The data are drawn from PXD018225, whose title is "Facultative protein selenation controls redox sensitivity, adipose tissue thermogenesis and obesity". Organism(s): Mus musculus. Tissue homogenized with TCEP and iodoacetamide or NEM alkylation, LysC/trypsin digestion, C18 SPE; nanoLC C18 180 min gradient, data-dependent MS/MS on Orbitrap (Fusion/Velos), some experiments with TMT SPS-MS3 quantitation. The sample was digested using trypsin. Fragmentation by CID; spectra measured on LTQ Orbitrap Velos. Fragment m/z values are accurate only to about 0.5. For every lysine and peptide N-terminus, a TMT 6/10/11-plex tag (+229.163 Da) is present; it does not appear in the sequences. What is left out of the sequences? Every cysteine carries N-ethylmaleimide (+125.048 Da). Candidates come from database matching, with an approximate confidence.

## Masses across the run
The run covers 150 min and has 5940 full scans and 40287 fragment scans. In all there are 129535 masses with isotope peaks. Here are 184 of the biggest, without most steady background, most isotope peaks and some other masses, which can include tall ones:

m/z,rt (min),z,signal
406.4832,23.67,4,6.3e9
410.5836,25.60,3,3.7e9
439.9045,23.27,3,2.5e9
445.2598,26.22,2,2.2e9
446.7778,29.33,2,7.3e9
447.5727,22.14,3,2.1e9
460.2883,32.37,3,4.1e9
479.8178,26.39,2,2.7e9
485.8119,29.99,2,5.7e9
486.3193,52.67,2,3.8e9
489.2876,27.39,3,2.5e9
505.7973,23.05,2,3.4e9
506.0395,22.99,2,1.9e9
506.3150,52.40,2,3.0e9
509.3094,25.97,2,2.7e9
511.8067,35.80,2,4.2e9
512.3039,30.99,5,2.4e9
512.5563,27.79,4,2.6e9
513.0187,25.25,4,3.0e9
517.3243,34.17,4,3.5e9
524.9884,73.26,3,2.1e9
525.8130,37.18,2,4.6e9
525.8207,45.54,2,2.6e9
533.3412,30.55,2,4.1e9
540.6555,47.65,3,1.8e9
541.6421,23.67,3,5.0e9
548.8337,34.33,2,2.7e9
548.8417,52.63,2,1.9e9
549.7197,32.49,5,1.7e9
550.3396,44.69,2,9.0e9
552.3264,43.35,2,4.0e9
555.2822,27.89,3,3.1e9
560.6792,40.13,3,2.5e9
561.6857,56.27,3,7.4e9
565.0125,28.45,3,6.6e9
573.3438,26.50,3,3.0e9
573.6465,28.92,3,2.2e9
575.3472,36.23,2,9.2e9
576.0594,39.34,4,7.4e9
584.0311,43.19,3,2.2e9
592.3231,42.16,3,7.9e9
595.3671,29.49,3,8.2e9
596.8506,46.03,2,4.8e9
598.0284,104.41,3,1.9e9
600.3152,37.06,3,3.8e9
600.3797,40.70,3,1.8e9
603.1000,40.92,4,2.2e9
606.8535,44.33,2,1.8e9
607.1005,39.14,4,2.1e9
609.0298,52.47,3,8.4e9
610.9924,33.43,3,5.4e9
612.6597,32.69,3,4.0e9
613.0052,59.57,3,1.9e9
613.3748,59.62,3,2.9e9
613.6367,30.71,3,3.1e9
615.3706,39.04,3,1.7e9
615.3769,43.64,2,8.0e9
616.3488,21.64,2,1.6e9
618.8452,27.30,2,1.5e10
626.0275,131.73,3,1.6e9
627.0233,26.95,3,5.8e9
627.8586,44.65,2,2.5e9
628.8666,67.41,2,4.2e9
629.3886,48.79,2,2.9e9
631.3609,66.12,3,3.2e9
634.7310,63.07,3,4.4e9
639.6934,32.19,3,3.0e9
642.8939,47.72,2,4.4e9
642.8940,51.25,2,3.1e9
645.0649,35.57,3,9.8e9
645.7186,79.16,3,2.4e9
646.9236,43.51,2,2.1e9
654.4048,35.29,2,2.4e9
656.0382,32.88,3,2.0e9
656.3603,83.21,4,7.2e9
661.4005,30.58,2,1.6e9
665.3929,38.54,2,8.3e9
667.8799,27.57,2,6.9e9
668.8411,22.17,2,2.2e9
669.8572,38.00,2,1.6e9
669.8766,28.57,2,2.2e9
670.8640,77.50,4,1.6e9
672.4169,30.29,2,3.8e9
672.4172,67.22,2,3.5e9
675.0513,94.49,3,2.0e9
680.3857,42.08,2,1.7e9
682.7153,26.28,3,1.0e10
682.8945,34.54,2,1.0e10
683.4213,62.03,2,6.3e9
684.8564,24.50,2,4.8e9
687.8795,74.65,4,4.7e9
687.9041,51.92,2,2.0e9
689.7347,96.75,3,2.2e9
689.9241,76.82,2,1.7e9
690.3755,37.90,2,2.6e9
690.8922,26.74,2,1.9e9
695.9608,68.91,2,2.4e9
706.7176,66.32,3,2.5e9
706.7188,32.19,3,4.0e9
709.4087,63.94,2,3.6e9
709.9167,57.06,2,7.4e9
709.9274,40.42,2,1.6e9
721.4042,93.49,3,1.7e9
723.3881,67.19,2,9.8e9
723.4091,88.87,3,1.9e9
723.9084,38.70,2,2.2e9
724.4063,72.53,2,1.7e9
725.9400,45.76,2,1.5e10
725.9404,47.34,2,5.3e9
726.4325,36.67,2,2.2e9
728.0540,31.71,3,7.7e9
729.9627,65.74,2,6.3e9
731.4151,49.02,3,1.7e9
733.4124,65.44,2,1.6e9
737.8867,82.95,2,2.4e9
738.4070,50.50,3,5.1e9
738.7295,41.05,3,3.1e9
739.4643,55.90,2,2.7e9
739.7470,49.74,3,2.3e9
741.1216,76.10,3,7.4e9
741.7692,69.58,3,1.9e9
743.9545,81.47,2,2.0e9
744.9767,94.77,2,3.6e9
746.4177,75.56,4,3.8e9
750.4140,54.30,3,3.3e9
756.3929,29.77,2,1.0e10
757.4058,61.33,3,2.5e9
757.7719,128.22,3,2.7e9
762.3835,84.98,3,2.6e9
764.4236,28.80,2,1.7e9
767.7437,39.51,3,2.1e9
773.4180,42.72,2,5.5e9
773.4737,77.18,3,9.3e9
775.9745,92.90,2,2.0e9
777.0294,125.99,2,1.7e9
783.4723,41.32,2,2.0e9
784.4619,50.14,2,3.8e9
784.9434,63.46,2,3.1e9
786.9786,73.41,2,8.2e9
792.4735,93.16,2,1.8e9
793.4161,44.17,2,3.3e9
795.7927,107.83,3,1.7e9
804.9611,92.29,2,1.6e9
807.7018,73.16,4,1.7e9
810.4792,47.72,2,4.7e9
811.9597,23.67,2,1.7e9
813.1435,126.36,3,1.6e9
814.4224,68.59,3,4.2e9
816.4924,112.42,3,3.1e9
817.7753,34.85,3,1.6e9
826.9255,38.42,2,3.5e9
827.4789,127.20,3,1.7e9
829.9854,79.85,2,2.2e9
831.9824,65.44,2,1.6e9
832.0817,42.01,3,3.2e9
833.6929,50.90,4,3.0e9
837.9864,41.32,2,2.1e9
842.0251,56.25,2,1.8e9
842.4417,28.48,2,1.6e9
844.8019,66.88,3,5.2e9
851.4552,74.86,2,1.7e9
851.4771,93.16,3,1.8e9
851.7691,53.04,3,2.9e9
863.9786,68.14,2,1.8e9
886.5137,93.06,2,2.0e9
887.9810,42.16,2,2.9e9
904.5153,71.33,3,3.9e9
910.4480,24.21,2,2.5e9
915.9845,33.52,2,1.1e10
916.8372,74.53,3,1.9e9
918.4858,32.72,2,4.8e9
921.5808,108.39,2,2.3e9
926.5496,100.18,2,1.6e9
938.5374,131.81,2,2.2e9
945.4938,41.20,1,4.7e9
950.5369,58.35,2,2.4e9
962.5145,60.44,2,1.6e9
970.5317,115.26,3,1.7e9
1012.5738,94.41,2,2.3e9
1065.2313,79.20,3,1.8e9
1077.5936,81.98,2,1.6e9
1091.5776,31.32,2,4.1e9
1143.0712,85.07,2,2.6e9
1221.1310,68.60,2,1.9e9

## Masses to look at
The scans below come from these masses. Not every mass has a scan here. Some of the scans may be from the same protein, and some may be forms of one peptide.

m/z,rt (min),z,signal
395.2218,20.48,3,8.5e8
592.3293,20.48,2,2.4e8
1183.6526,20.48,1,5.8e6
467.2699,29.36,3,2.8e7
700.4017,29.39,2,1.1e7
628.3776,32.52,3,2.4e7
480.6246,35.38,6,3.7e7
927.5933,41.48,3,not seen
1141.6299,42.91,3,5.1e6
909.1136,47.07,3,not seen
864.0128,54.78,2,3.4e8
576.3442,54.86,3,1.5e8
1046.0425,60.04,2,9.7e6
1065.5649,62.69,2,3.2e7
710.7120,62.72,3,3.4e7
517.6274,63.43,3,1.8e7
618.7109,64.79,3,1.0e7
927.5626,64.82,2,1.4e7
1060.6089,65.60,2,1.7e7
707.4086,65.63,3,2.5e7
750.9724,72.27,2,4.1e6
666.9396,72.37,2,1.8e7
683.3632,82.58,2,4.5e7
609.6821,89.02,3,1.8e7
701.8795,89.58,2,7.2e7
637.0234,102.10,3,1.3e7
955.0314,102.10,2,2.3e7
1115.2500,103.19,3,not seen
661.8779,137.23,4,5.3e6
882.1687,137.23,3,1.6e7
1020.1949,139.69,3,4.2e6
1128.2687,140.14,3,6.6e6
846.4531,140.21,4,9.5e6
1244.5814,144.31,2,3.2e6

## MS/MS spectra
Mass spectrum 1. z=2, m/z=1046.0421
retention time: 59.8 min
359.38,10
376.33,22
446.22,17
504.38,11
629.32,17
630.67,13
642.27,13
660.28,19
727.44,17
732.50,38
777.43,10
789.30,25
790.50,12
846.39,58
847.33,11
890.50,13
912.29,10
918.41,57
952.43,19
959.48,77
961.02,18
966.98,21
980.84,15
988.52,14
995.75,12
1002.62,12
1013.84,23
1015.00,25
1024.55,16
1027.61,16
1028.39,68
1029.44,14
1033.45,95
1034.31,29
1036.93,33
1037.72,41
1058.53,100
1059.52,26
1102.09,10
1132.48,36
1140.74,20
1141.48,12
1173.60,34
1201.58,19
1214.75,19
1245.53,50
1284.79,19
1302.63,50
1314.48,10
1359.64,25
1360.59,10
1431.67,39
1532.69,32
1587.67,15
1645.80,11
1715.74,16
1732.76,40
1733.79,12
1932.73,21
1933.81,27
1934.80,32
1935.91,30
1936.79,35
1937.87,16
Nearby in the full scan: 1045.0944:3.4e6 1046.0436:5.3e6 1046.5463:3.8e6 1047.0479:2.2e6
Fragment assignments: 376.33 y1 | 446.22 b2 | 504.38 y2 | 642.27 b4-H2O | 660.28 b4 | 732.50 y3 | 789.30 b5 | 790.50 b5+i | 846.39 y4 | 847.33 y4+i | 918.41 b6 | 959.48 y5 | 1033.45 b7 | 1034.31 b7+i | 1036.93 parent-H2O^2 | 1058.53 y6 | 1059.52 y6+i | 1132.48 b8 | 1173.60 y7 | 1245.53 b9 | 1302.63 y8 | 1359.64 b10 | 1360.59 b10+i | 1431.67 y9 | 1532.69 y10 | 1587.67 b11 | 1645.80 y11 | 1715.74 b12 | 1732.76 y12 | 1733.79 y12+i
Candidate sequences:
1. ESLTEEDVLNCQK [near certain, 99%]

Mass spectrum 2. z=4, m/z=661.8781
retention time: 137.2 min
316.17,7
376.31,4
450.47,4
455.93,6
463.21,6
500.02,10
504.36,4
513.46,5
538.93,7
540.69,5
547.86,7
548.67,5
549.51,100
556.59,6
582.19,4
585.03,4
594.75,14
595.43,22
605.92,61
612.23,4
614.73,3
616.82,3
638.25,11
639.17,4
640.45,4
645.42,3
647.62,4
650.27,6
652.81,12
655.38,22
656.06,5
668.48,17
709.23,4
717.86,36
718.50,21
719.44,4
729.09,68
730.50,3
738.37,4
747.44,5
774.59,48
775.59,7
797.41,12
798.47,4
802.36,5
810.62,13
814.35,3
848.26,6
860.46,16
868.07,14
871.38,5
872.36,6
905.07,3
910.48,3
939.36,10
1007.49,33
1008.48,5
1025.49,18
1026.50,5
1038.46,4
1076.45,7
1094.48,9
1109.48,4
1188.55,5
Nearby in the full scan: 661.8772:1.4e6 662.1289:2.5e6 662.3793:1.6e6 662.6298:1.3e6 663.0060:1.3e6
Fragment assignments: 549.51 y7^2 | 594.75 b8^2 | 605.92 y8^2 | 650.27 b4 | 655.38 y9^2 | 668.48 b9^2 | 717.86 b10^2 | 729.09 y10^2 | 774.59 b11^2 | 797.41 b5 | 798.47 b5+i | 810.62 y11^2 | 868.07 y12^2 | 910.48 b6 | 1007.49 b7-H2O | 1008.48 b7-H2O+i | 1025.49 b7 | 1188.55 b8
Candidate sequences:
1. VYTGFLDYFVLPPKIEER [near certain, 99%]

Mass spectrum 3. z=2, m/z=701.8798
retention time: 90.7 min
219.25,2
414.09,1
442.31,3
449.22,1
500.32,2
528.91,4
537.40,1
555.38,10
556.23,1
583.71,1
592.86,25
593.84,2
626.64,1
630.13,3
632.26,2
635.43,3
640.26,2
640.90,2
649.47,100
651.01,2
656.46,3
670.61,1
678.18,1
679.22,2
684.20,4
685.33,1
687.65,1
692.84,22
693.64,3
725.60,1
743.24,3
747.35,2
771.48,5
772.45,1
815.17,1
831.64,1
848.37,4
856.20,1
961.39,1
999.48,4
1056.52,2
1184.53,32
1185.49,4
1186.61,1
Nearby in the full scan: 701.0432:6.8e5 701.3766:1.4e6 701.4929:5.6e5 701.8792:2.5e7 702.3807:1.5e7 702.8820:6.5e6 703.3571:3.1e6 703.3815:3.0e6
Fragment assignments: 442.31 b2 | 555.38 b3 | 556.23 b3+i | 656.46 b4 | 692.84 parent-H2O^2 | 771.48 b5 | 772.45 b5+i | 848.37 y7 | 999.48 b6 | 1056.52 b7 | 1184.53 b8 | 1185.49 b8+i
Candidate sequences:
1. IVITDCGQLS [near certain, 99%]

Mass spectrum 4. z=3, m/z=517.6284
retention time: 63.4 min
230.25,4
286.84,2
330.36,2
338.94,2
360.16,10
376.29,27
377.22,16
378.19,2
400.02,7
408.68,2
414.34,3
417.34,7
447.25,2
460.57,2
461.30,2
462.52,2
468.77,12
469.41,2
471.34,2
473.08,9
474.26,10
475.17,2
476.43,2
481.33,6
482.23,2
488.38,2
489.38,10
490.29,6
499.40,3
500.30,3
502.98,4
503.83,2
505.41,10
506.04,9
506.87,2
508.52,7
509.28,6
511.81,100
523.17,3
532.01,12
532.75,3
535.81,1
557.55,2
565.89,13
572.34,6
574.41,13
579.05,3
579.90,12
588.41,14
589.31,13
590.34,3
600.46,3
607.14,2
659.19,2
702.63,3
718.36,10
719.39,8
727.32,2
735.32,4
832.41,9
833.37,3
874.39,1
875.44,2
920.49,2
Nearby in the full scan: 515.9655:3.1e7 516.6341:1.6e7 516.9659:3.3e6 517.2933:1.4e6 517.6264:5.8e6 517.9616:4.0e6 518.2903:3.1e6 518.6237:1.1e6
Fragment assignments: 360.16 y4^2 or b4^2 | 376.29 y1 | 474.26 b2 | 475.17 b2+i | 489.38 y2 | 511.81 parent-H2O^3 | 532.01 b7^2 | 572.34 y3 | 588.41 b8^2 | 718.36 b4 | 832.41 b5
Candidate sequences:
1. FPDENFT[Dehydrated]LK [very likely, 90%]

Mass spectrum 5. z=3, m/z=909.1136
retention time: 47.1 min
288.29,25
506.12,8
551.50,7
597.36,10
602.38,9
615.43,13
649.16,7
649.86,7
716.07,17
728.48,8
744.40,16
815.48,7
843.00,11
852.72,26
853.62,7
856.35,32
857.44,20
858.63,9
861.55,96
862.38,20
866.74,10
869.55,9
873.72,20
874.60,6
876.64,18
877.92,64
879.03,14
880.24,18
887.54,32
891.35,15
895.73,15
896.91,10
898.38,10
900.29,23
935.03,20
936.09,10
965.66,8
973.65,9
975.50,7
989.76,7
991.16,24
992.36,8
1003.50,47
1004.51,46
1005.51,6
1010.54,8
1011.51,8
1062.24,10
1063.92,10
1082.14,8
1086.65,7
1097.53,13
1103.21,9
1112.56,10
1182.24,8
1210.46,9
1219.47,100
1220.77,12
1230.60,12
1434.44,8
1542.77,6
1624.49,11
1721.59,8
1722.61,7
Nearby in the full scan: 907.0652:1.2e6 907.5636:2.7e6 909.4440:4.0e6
Fragment assignments: 288.29 y2 | 506.12 y9^2 | 597.36 b5-H2O | 602.38 y5 | 615.43 b5 | 649.16 y12^2 | 728.48 b6 | 744.40 y7 | 856.35 b7 | 857.44 b7+i | 861.55 y16^2 | 935.03 y17^2 | 975.50 a8 | 991.16 b17^2 | 1003.50 b8 | 1010.54 y9 | 1062.24 b19^2 | 1097.53 b20^2 | 1219.47 b22^2 | 1542.77 b13 | 1624.49 y15 | 1721.59 y16 | 1722.61 y16+i
Candidate sequences:
1. AVAGSIQFPPDDDGDHEAAAQDLR selected as M+1 [near certain, 99%]

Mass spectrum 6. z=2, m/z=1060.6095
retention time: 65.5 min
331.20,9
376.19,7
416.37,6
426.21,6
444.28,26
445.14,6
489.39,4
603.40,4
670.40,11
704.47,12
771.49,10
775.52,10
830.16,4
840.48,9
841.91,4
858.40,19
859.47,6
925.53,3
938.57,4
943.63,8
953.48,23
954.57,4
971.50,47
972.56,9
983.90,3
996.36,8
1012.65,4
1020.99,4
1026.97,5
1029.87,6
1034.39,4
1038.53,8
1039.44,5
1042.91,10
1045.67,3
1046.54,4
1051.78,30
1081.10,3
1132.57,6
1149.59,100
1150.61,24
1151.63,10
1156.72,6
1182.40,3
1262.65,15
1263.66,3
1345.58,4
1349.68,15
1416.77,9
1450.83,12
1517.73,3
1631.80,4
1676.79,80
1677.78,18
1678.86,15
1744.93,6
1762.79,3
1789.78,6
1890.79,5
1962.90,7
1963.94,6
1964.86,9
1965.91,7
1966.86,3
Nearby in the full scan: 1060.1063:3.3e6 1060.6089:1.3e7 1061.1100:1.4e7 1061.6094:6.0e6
Fragment assignments: 331.20 b1 | 376.19 y1 | 416.37 a2 | 426.21 b2-H2O | 444.28 b2 | 445.14 b2+i | 489.39 y2 | 603.40 y3 | 670.40 b4 | 704.47 y4 | 771.49 b5 | 775.52 y5 | 840.48 b6-H2O | 858.40 b6 | 859.47 b6+i | 938.57 y6 | 943.63 a7 | 953.48 b7-H2O | 971.50 b7 | 972.56 b7+i | 1051.78 parent-H2O^2 | 1132.57 y8-NH3 | 1149.59 y8 | 1150.61 y8+i | 1262.65 y9 | 1263.66 y9+i | 1345.58 b10 | 1349.68 y10 | 1416.77 b11 | 1450.83 y11 | 1517.73 b12 | 1631.80 b13 | 1676.79 y13 | 1677.78 y13+i | 1744.93 b14
Candidate sequences:
1. TLPETSLPNYATNLK [near certain, 99%]

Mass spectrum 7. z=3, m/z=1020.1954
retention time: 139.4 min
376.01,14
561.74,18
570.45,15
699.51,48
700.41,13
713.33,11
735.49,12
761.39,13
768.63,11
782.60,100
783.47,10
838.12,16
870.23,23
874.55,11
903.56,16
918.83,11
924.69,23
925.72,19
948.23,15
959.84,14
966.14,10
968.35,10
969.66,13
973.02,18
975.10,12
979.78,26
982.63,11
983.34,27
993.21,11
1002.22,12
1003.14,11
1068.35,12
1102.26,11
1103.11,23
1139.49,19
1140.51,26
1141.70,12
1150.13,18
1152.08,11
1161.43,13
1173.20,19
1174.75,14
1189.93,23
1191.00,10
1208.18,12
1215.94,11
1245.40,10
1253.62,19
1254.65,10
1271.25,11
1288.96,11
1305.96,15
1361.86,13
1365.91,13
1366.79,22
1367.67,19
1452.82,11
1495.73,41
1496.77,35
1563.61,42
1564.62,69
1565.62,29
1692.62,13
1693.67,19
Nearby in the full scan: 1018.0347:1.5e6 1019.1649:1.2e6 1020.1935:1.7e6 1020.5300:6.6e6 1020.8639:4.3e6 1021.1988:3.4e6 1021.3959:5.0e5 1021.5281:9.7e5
Fragment assignments: 570.45 b3 or y8^2 | 699.51 b4 | 700.41 b4+i | 761.39 y5 | 782.60 y11^2 | 874.55 y6 | 903.56 y13^2 | 959.84 y14^2 | 1002.22 y7 | 1068.35 y16^2 | 1139.49 y8 | 1140.51 b8 | 1141.70 b8+i | 1245.40 y19^2 | 1253.62 b9 | 1254.65 b9+i | 1365.91 y21^2 | 1366.79 b10 | 1495.73 b11 | 1496.77 b11+i | 1563.61 y11 | 1692.62 y12
Candidate sequences:
1. VIQEPQSELLEPVCHQLFEFYR [near certain, 99%]

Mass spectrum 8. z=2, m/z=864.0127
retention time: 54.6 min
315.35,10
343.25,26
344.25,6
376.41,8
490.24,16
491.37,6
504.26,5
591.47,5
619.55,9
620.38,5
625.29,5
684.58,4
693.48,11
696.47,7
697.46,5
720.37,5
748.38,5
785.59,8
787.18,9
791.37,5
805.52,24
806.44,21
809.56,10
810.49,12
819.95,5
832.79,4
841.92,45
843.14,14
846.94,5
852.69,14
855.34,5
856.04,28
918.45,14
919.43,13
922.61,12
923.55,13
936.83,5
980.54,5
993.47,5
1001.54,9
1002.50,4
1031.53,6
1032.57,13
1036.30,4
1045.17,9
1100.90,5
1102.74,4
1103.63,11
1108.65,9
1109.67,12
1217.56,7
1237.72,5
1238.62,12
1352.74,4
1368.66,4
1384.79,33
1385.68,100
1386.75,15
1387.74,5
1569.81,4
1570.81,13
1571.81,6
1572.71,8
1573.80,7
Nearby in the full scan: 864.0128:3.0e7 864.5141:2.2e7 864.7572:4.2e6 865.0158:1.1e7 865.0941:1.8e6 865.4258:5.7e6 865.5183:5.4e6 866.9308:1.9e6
Fragment assignments: 315.35 a1 | 343.25 b1 | 376.41 y1 | 490.24 y2 | 491.37 y2+i | 625.29 b4 | 696.47 b5 | 748.38 y4 | 805.52 y5 | 809.56 b6 | 918.45 y6 | 922.61 b7 | 1031.53 y7 | 1102.74 y8 | 1108.65 b9 | 1237.72 b10 | 1384.79 y11
Candidate sequences:
1. LPANALLGEENK [near certain, 99%]

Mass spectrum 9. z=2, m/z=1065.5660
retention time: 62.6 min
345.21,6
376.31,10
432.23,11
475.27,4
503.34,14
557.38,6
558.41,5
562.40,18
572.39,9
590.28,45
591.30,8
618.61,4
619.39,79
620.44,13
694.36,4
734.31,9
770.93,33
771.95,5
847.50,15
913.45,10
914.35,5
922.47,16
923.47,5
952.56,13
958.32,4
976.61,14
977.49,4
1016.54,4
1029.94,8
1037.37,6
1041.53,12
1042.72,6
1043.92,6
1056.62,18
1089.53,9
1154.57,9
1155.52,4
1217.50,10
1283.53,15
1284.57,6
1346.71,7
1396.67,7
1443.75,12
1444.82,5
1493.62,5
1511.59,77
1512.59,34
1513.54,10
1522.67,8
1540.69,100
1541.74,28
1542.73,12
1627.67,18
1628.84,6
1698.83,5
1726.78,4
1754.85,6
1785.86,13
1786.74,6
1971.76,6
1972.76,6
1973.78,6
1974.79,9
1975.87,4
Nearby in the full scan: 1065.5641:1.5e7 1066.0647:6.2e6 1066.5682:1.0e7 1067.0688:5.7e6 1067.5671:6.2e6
Fragment assignments: 345.21 b1 | 376.31 y1 | 432.23 b2 | 475.27 a3 | 503.34 b3 | 562.40 y2 | 572.39 b4-H2O | 590.28 b4 | 591.30 b4+i | 619.39 y3 | 620.44 y3+i | 734.31 y4 | 770.93 y11^2 | 847.50 y5 | 913.45 b7 | 914.35 b7+i | 976.61 y6 | 977.49 y6+i | 1041.53 b8 | 1042.72 b8+i | 1056.62 parent-H2O^2 | 1089.53 y7 | 1154.57 b9 | 1155.52 b9+i | 1217.50 y8 | 1283.53 b10 | 1284.57 b10+i | 1346.71 y9 | 1396.67 b11 | 1443.75 y10 | 1444.82 y10+i | 1493.62 b12-H2O | 1511.59 b12 | 1512.59 b12+i | 1522.67 y11-H2O | 1540.69 y11 | 1541.74 y11+i | 1627.67 y12 | 1628.84 y12+i | 1698.83 y13 | 1726.78 a14 | 1754.85 b14 | 1785.86 y14 | 1786.74 y14+i
Candidate sequences:
1. DSASPPEQLELDGWK [near certain, 99%]

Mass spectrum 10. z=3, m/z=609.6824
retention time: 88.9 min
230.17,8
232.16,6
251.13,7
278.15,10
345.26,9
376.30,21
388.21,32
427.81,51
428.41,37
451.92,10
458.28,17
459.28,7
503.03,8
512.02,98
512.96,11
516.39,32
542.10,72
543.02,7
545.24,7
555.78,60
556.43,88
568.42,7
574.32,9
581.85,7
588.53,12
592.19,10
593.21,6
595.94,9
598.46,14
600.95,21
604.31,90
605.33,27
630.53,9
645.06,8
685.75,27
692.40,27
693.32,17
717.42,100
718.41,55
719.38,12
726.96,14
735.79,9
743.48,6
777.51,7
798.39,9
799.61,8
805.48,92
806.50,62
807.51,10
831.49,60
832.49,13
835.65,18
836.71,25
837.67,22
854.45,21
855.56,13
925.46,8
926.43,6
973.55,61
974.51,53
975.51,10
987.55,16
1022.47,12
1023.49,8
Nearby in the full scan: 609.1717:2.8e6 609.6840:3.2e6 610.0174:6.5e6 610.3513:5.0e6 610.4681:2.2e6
Fragment assignments: 376.30 y1 | 427.81 y4^2 | 428.41 y8^3 | 451.92 b6^2 | 458.28 b2 | 512.02 y6^2 | 545.24 b3 | 555.78 b8^2 | 568.42 y7^2 | 604.31 y2 | 605.33 y2+i | 685.75 y9^2 | 692.40 b4 | 717.42 y3 | 718.41 y3+i | 805.48 b5 | 854.45 y4 | 855.56 y4+i | 925.46 y5 | 973.55 b7 | 1022.47 y6 | 1023.49 y6+i
Candidate sequences:
1. LDSFLPAHLCK [near certain, 99%]

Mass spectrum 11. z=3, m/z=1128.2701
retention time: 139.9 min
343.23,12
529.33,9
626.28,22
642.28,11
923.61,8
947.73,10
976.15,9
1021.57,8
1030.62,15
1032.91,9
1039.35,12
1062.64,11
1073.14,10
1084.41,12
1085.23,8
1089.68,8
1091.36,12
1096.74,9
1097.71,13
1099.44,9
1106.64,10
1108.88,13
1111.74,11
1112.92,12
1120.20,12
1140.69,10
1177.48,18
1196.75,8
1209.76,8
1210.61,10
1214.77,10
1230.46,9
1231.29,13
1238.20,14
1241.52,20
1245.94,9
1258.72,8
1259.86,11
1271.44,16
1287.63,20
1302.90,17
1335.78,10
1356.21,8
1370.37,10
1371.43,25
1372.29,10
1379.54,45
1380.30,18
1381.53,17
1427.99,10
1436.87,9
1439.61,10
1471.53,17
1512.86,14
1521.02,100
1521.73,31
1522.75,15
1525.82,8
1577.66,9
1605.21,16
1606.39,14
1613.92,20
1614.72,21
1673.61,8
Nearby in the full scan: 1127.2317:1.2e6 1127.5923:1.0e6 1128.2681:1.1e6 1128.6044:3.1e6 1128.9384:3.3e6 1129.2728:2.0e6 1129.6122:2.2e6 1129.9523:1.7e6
Fragment assignments: 343.23 b1 | 529.33 y4 | 626.28 b4 | 642.28 y5 | 923.61 b7 | 1039.35 b15^2 | 1073.14 y15^2 | 1111.74 b16-H2O^2 | 1177.48 b17^2 | 1210.61 a10 | 1230.46 y18^2 | 1287.63 y19^2 | 1371.43 b20^2 | 1379.54 y21^2 | 1436.87 y22^2 | 1521.02 y24^2 | 1605.21 b24^2 | 1673.61 y13
Candidate sequences:
1. LPAN[Deamidated]ALLGEENKGFYYLMQELPQER [very likely, 95%]

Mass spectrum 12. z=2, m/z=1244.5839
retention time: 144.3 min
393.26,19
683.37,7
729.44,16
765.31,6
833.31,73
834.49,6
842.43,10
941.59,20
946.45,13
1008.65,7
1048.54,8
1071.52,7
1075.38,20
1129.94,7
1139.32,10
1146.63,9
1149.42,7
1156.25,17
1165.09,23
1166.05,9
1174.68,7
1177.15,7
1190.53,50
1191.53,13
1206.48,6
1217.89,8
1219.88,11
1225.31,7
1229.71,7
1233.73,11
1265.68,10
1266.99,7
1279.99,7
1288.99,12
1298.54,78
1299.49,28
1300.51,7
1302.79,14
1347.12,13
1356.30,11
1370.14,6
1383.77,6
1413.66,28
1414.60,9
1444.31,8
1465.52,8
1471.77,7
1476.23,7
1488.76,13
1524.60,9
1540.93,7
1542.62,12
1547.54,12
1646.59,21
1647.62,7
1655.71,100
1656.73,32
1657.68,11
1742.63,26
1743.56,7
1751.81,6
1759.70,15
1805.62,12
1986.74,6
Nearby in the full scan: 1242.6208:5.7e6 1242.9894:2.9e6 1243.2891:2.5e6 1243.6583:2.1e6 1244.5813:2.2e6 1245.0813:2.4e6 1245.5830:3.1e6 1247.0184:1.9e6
Fragment assignments: 393.26 b1 | 729.44 y6 | 833.31 b4 | 834.49 b4+i | 842.43 y7 | 941.59 y8 | 946.45 b5 | 1048.54 y16^2 | 1075.38 b6 | 1190.53 b7 | 1191.53 b7+i | 1298.54 y10 | 1299.49 y10+i | 1413.66 y11 | 1414.60 y11+i | 1524.60 y12-H2O | 1542.62 y12 | 1547.54 b9 | 1646.59 b10 | 1647.62 b10+i | 1655.71 y13 | 1656.73 y13+i | 1759.70 b11 | 1986.74 b14
Candidate sequences:
1. YPCDLEDCEVLGGLVCR [near certain, 99%]

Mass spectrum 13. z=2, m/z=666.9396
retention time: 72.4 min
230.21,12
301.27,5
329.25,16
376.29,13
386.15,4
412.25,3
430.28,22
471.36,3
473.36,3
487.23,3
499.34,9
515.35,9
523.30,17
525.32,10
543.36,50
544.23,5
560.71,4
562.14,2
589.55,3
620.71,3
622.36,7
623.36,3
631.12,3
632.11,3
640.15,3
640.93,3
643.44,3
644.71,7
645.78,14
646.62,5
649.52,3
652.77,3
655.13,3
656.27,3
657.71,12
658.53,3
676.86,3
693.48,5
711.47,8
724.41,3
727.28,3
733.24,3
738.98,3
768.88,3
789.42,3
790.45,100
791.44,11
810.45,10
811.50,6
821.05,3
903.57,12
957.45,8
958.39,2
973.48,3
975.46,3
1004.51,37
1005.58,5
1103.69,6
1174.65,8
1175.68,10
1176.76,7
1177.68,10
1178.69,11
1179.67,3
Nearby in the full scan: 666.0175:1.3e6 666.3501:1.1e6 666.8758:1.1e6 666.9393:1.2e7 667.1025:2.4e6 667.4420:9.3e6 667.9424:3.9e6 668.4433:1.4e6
Fragment assignments: 301.27 a1 | 329.25 b1 | 376.29 y1 | 412.25 b2-H2O | 430.28 b2 | 471.36 y2-H2O | 515.35 a3 | 525.32 b3-H2O | 543.36 b3 | 544.23 b3+i | 622.36 b4-H2O | 623.36 b4-H2O+i | 657.71 parent-H2O^2 | 693.48 y4 | 790.45 y5 | 791.44 y5+i | 903.57 y6 | 957.45 b7 | 958.39 b7+i | 1004.51 y7 | 1005.58 y7+i
Candidate sequences:
1. VTIPFGIK [near certain, 98%]

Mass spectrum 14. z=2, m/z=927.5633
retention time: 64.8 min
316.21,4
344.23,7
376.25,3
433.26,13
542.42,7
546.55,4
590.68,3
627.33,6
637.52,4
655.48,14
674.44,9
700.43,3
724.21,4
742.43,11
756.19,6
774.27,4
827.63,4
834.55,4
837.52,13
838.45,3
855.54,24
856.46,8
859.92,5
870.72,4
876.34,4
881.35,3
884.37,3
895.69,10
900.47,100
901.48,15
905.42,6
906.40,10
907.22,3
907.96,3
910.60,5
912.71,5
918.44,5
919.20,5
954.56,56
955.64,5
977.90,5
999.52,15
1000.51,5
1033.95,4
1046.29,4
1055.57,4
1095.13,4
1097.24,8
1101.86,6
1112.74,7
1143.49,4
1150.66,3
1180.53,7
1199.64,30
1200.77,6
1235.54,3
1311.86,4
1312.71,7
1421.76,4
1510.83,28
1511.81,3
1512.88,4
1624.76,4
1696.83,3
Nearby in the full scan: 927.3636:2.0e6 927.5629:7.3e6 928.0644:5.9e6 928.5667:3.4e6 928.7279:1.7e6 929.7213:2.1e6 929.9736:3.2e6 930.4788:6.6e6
Fragment assignments: 316.21 a1 | 344.23 b1 | 376.25 y1 | 433.26 y2 | 542.42 b3 | 546.55 y3 | 627.33 a4 | 637.52 b4-H2O | 655.48 b4 | 674.44 y4 | 742.43 b5 | 756.19 y12^2 | 837.52 b6-H2O | 855.54 b6 | 856.46 b6+i | 900.47 y6 | 901.48 y6+i | 954.56 b7 | 955.64 b7+i | 999.52 y7 | 1000.51 y7+i | 1112.74 y8 | 1180.53 b9 | 1199.64 y9 | 1200.77 y9+i | 1312.71 y10 | 1421.76 b11 | 1510.83 y12 | 1511.81 y12+i
Candidate sequences:
1. NPTISLVPEQIGK [near certain, 99%]

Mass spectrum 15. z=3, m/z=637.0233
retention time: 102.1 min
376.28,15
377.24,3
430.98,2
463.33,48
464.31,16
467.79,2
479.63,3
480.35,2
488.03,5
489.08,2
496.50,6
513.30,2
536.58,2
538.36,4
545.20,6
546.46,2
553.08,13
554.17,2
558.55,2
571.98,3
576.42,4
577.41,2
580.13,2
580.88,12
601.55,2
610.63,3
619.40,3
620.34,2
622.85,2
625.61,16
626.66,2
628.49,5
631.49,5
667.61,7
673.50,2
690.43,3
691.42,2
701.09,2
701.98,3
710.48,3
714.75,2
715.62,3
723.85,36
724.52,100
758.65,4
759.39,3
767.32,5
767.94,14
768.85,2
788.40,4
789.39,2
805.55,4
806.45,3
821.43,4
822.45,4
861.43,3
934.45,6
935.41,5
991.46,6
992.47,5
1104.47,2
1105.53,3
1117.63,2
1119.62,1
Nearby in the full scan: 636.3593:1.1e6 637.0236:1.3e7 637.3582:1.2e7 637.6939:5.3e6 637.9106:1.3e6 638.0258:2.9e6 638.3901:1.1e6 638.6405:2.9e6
Fragment assignments: 376.28 y1 | 377.24 y1+i | 463.33 y2 | 464.31 y2+i | 553.08 b7^2 | 576.42 y3 | 577.41 y3+i | 690.43 y4 | 691.42 y4+i | 723.85 b10^2 | 788.40 y5-NH3 | 789.39 y5-NH3+i | 805.55 y5 | 821.43 b4 | 934.45 b5 | 991.46 b6 | 992.47 b6+i
Candidate sequences:
1. EEFWLGLDNLSK [near certain, 99%]

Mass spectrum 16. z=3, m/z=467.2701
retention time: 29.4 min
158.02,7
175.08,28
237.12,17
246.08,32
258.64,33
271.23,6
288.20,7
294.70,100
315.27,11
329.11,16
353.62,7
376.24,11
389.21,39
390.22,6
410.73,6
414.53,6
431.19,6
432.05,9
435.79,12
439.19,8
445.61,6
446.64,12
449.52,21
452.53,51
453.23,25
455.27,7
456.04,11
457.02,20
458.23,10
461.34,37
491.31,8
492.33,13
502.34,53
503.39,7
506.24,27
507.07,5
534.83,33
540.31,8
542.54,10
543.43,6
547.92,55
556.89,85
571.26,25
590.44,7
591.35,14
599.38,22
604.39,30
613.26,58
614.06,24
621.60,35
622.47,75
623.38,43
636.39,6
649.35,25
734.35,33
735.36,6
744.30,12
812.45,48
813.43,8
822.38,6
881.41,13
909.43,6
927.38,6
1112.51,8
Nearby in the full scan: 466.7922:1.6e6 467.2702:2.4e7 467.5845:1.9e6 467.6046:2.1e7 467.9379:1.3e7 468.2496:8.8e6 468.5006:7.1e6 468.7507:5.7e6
Fragment assignments: 158.02 y1-NH3 | 175.08 y1 | 237.12 b2^2 | 271.23 y2-NH3 | 288.20 y2 | 294.70 b3^2 | 376.24 b4^2 | 389.21 y3 | 390.22 y3+i | 449.52 b5^2 | 461.34 parent-H2O^3 | 502.34 y4 | 503.39 y4+i | 506.24 b6^2 | 542.54 y8^2 | 547.92 b7-H2O^2 | 556.89 b7^2 | 571.26 b3-NH3 | 604.39 b8-H2O^2 | 613.26 b8^2 | 649.35 y5 | 812.45 y6 | 813.43 y6+i | 881.41 b5-NH3 | 909.43 y7-H2O | 927.38 y7 | 1112.51 b7
Candidate sequences:
1. SRDYFLTLR [near certain, 99%]

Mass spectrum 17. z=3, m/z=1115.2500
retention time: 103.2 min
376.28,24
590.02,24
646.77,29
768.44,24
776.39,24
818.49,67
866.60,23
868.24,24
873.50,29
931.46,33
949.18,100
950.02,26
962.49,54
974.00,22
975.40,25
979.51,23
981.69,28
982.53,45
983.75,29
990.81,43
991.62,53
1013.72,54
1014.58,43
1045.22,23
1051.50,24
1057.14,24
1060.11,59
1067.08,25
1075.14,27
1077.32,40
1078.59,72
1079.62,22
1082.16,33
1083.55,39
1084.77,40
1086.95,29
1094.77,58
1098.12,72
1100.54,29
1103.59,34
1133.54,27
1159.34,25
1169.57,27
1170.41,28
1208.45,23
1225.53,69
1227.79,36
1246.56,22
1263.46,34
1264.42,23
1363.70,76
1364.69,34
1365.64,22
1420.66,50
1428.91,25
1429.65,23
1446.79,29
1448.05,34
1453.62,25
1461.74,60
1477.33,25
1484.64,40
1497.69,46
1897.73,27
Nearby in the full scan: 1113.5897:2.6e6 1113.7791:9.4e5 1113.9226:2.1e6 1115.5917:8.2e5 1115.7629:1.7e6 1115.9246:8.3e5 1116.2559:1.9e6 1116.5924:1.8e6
Fragment assignments: 376.28 y1 | 590.02 b10^2 | 646.77 b11^2 | 776.39 b6 | 818.49 y4 | 931.46 y5 | 962.49 y14^2 | 990.81 y15^2 | 1051.50 b20-NH3^2 or b20-H2O^2 | 1060.11 b20^2 | 1078.59 y6 | 1079.62 y6+i | 1083.55 y17^2 | 1133.54 b21^2 | 1225.53 y7 | 1227.79 y20^2 | 1263.46 b23^2 | 1363.70 b12 | 1364.69 b12+i | 1420.66 b13 | 1484.64 b26^2 | 1497.69 y10
Candidate sequences:
1. HVGPGVLSMANAGPNTNGSQFFICTIK [near certain, 99%]

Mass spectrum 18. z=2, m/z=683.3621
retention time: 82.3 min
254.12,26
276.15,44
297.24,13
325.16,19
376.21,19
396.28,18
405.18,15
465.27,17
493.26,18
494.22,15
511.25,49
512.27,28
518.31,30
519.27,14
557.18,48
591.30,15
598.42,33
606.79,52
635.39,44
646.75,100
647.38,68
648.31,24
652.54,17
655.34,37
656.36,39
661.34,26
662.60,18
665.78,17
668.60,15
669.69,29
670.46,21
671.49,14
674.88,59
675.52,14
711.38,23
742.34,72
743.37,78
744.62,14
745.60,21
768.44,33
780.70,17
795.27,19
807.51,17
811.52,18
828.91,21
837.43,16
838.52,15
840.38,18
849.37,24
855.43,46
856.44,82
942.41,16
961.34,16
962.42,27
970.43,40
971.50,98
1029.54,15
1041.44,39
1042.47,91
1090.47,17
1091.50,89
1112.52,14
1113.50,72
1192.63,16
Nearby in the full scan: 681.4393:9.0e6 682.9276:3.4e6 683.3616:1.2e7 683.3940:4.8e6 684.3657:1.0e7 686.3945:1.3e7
Fragment assignments: no assignments
Candidate sequences: no reliable match

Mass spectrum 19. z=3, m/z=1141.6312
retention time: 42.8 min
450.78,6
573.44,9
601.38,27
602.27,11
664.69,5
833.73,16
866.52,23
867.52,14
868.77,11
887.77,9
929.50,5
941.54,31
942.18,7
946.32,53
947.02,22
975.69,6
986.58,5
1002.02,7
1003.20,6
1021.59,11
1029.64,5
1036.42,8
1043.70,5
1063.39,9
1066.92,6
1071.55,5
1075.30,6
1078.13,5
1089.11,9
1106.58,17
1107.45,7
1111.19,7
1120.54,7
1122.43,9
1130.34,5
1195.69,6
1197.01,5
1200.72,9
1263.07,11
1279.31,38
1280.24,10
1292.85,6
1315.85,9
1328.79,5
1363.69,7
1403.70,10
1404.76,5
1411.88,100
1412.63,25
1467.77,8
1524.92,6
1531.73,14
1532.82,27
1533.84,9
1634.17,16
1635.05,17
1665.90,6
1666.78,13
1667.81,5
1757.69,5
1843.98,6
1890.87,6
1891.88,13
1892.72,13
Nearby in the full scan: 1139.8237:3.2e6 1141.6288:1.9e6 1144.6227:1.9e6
Fragment assignments: 450.78 y6^2 | 573.44 a3 | 601.38 b3 | 602.27 b3+i | 833.73 y14^2 | 866.52 b6 | 867.52 b6+i | 941.54 y25^3 | 946.32 y16^2 | 1029.64 y7 | 1066.92 y18^2 | 1197.01 b21^2 | 1403.70 b11 | 1404.76 b11+i | 1531.73 b12 | 1665.90 y14 | 1890.87 y16
Candidate sequences:
1. NQEPPAPAQQLQPQPAAVQGLEPARAEK selected as M+1 [toss-up, 45%]
2. NQEPPAPAQQLQPQPAAVQ[Deamidated]GLEPARAEK [long shot, 25%]
3. NQEPPAPAQQLQPQ[Deamidated]PAAVQGLEPARAEK [long shot, 5%]
4. NQEPPAPAQ[Deamidated]QLQPQPAAVQGLEPARAEK [long shot, 5%]
5. something else [long shot, 20%]

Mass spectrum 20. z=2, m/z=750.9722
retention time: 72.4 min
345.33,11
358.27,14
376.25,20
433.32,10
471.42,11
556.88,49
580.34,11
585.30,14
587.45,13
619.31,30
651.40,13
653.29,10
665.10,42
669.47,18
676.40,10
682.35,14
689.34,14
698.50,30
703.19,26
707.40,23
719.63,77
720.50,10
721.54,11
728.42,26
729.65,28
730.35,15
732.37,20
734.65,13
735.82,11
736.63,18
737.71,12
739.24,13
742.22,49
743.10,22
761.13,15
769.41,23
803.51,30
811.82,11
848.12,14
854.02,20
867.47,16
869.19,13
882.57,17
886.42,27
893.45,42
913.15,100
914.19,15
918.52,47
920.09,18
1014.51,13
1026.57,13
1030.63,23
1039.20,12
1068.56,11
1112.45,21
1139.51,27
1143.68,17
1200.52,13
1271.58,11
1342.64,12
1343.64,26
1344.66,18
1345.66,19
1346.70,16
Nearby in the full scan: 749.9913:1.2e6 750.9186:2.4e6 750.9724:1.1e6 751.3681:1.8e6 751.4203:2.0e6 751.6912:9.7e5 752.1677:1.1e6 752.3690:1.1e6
Fragment assignments: 358.27 b1 or y1-H2O | 376.25 y1 | 471.42 b2 | 585.30 b3 | 619.31 y3 | 698.50 b4 | 732.37 y4 | 742.22 parent-H2O^2 | 769.41 b5 | 803.51 y5 | 882.57 b6 | 1030.63 y7 | 1143.68 y8
Candidate sequences:
1. QINIALGWK [very likely, 95%]

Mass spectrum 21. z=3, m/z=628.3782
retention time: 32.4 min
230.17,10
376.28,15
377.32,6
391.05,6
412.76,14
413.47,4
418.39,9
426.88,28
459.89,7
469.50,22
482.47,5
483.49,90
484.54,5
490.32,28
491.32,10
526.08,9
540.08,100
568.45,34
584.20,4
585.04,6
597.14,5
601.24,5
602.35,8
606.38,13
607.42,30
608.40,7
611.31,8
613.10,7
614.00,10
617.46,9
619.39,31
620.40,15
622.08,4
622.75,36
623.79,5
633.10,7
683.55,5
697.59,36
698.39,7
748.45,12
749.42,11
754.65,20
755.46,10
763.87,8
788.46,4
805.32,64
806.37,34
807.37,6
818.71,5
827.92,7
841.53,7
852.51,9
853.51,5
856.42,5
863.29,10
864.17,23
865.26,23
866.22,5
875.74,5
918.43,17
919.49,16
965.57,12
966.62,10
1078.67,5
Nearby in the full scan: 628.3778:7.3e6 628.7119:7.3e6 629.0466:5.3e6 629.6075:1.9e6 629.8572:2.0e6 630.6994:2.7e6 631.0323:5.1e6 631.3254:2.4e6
Against scan 8, this peptide measures about 156.10 Da heavier. Recurring here: that scan's y1, y2, y4, y5 and y6. Shifted by that mass: that scan's b5 to 852.51 (b6 here), b6 to 965.57 (b7 here), b7 to 1078.67 (b8 here).
Fragment assignments: 376.28 y1 | 426.88 b6^2 | 459.89 y6^2 | 483.49 b7^2 | 490.32 y2 | 491.32 y2+i | 540.08 b8^2 | 568.45 a3 or b9^2 | 602.35 y3-NH3 | 619.39 y3 | 620.40 y3+i | 622.75 parent-H2O^3 | 633.10 b10^2 | 697.59 b11^2 | 748.45 y4 | 754.65 b12^2 | 788.46 y5-NH3 | 805.32 y5 | 806.37 y5+i | 852.51 b6 | 853.51 b6+i | 918.43 y6 | 965.57 b7 | 1078.67 b8
Candidate sequences:
1. RLPANALLGEENK [near certain, 99%]

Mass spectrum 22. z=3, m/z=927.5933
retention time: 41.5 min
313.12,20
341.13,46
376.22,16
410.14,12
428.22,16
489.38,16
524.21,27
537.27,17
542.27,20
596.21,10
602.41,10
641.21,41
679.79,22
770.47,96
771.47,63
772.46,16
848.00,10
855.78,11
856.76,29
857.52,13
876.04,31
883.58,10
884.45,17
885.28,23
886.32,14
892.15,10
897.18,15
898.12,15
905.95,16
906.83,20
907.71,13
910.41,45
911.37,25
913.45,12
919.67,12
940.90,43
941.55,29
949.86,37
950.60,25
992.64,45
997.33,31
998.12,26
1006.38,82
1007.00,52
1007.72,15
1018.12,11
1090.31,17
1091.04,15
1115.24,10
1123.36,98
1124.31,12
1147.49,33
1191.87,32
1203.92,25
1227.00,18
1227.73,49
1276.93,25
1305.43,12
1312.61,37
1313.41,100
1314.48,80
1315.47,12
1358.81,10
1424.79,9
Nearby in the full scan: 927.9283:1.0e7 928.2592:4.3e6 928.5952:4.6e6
Fragment assignments: 376.22 y1 | 489.38 y2 | 537.27 b3 | 602.41 y3 | 679.79 b8^2 | 770.47 y5 | 855.78 b12^2 | 883.58 y6 | 897.18 b13-H2O^2 | 905.95 b13^2 | 949.86 b14^2 | 997.33 b15-H2O^2 | 1006.38 b15^2 | 1018.12 y15^2 | 1090.31 b17^2 | 1227.00 y19^2
Candidate sequences:
1. VAHPIRPKPPSATSIPAILK [near certain, 98%]

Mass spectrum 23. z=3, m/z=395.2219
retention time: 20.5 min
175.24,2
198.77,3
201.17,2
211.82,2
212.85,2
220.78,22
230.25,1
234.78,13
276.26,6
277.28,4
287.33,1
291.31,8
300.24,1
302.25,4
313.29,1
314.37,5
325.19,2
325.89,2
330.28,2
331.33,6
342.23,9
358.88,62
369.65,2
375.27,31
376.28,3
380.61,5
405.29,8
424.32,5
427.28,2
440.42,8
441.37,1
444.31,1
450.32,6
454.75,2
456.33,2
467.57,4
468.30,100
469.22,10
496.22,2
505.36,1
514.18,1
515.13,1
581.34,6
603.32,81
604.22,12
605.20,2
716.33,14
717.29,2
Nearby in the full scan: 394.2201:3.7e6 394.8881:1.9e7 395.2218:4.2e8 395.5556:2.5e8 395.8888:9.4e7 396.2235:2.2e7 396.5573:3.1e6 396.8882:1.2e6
Fragment assignments: 175.24 y1 | 234.78 b2^2 | 276.26 y2 | 291.31 b3^2 | 302.25 y4^2 | 331.33 b1 | 358.88 y5^2 | 375.27 y3 | 376.28 y3+i | 405.29 b4^2 | 450.32 b2-H2O | 468.30 b2 | 469.22 b2+i | 581.34 b3 | 603.32 y4 | 604.22 y4+i | 716.33 y5 | 717.29 y5+i
Candidate sequences:
1. THICVTR [near certain, 99%]

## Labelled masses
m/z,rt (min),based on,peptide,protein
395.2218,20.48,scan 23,THICVTR,Acadl
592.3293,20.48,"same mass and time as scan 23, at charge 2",THICVTR,Acadl
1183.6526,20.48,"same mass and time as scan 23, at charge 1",THICVTR,Acadl
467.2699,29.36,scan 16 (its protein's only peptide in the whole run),SRDYFLTLR,Tmem39b (rests on one peptide)
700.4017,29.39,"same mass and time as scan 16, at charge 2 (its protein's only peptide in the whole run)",SRDYFLTLR,Tmem39b (rests on one peptide)
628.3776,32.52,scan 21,RLPANALLGEENK,Acadl
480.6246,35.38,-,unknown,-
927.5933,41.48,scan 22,VAHPIRPKPPSATSIPAILK,Prpf19
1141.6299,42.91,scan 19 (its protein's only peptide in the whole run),NQEPPAPAQQLQPQPAAVQGLEPARAEK selected as M+1 (only a guess),"Tmem165, if the peptide is right (rests on one peptide)"
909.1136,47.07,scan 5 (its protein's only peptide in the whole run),AVAGSIQFPPDDDGDHEAAAQDLR selected as M+1,Il3ra (rests on one peptide)
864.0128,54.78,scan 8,LPANALLGEENK,Acadl
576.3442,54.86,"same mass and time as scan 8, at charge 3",LPANALLGEENK,Acadl
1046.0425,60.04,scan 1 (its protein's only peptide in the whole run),ESLTEEDVLNCQK,IntS13 (rests on one peptide)
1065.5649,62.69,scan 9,DSASPPEQLELDGWK,Trmt10c
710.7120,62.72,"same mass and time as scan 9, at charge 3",DSASPPEQLELDGWK,Trmt10c
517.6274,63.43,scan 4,FPDENFT[Dehydrated]LK,Ppif
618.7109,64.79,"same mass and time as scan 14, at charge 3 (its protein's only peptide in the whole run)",NPTISLVPEQIGK,Tom1l1 (rests on one peptide)
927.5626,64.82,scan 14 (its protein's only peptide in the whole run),NPTISLVPEQIGK,Tom1l1 (rests on one peptide)
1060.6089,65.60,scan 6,TLPETSLPNYATNLK,Hycc1
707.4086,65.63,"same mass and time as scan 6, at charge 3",TLPETSLPNYATNLK,Hycc1
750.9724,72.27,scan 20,QINIALGWK,Trmt10c
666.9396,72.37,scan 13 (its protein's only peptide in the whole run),VTIPFGIK,Nxf3 (rests on one peptide)
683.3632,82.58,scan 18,unknown,-
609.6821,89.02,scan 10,LDSFLPAHLCK,Frmd8
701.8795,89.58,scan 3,IVITDCGQLS,Ppif
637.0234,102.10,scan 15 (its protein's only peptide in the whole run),EEFWLGLDNLSK,Tnc (rests on one peptide)
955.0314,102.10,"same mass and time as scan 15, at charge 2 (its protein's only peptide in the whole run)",EEFWLGLDNLSK,Tnc (rests on one peptide)
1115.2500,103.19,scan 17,HVGPGVLSMANAGPNTNGSQFFICTIK,Ppif
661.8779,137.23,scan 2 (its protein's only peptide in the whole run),VYTGFLDYFVLPPKIEER,Tmem131 (rests on one peptide)
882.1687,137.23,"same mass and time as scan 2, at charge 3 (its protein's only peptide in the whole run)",VYTGFLDYFVLPPKIEER,Tmem131 (rests on one peptide)
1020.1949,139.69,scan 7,VIQEPQSELLEPVCHQLFEFYR,Hycc1
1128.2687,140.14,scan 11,LPAN[Deamidated]ALLGEENKGFYYLMQELPQER,Acadl
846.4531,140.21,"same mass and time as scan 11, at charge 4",LPAN[Deamidated]ALLGEENKGFYYLMQELPQER,Acadl
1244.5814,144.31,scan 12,YPCDLEDCEVLGGLVCR,Frmd8

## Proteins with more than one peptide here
- Scans 3, 4 and 17: 3 peptides of Peptidyl-prolyl cis-trans isomerase F, mitochondrial (Ppif, Q99KR7). These scans cover residues 124-159 and 197-206 of its 206 residues.
- Scans 6 and 7: 2 peptides of Hyccin (Hycc1, Q6P9N1). These scans cover residues 18-32 and 44-65 of its 521 residues.
- Scans 8, 11, 21 and 23: 4 peptides of Long-chain specific acyl-CoA dehydrogenase, mitochondrial (Acadl, P51174). These scans cover residues 267-292 and 339-345 of its 430 residues.
- Scans 9 and 20: 2 peptides of tRNA methyltransferase 10 homolog C (Trmt10c, Q3UFY8). These scans cover residues 49-63 and 181-189 of its 414 residues.
- Scans 10 and 12: 2 peptides of FERM domain-containing protein 8 (Frmd8, Q3UFK8). These scans cover residues 161-177 and 197-207 of its 466 residues.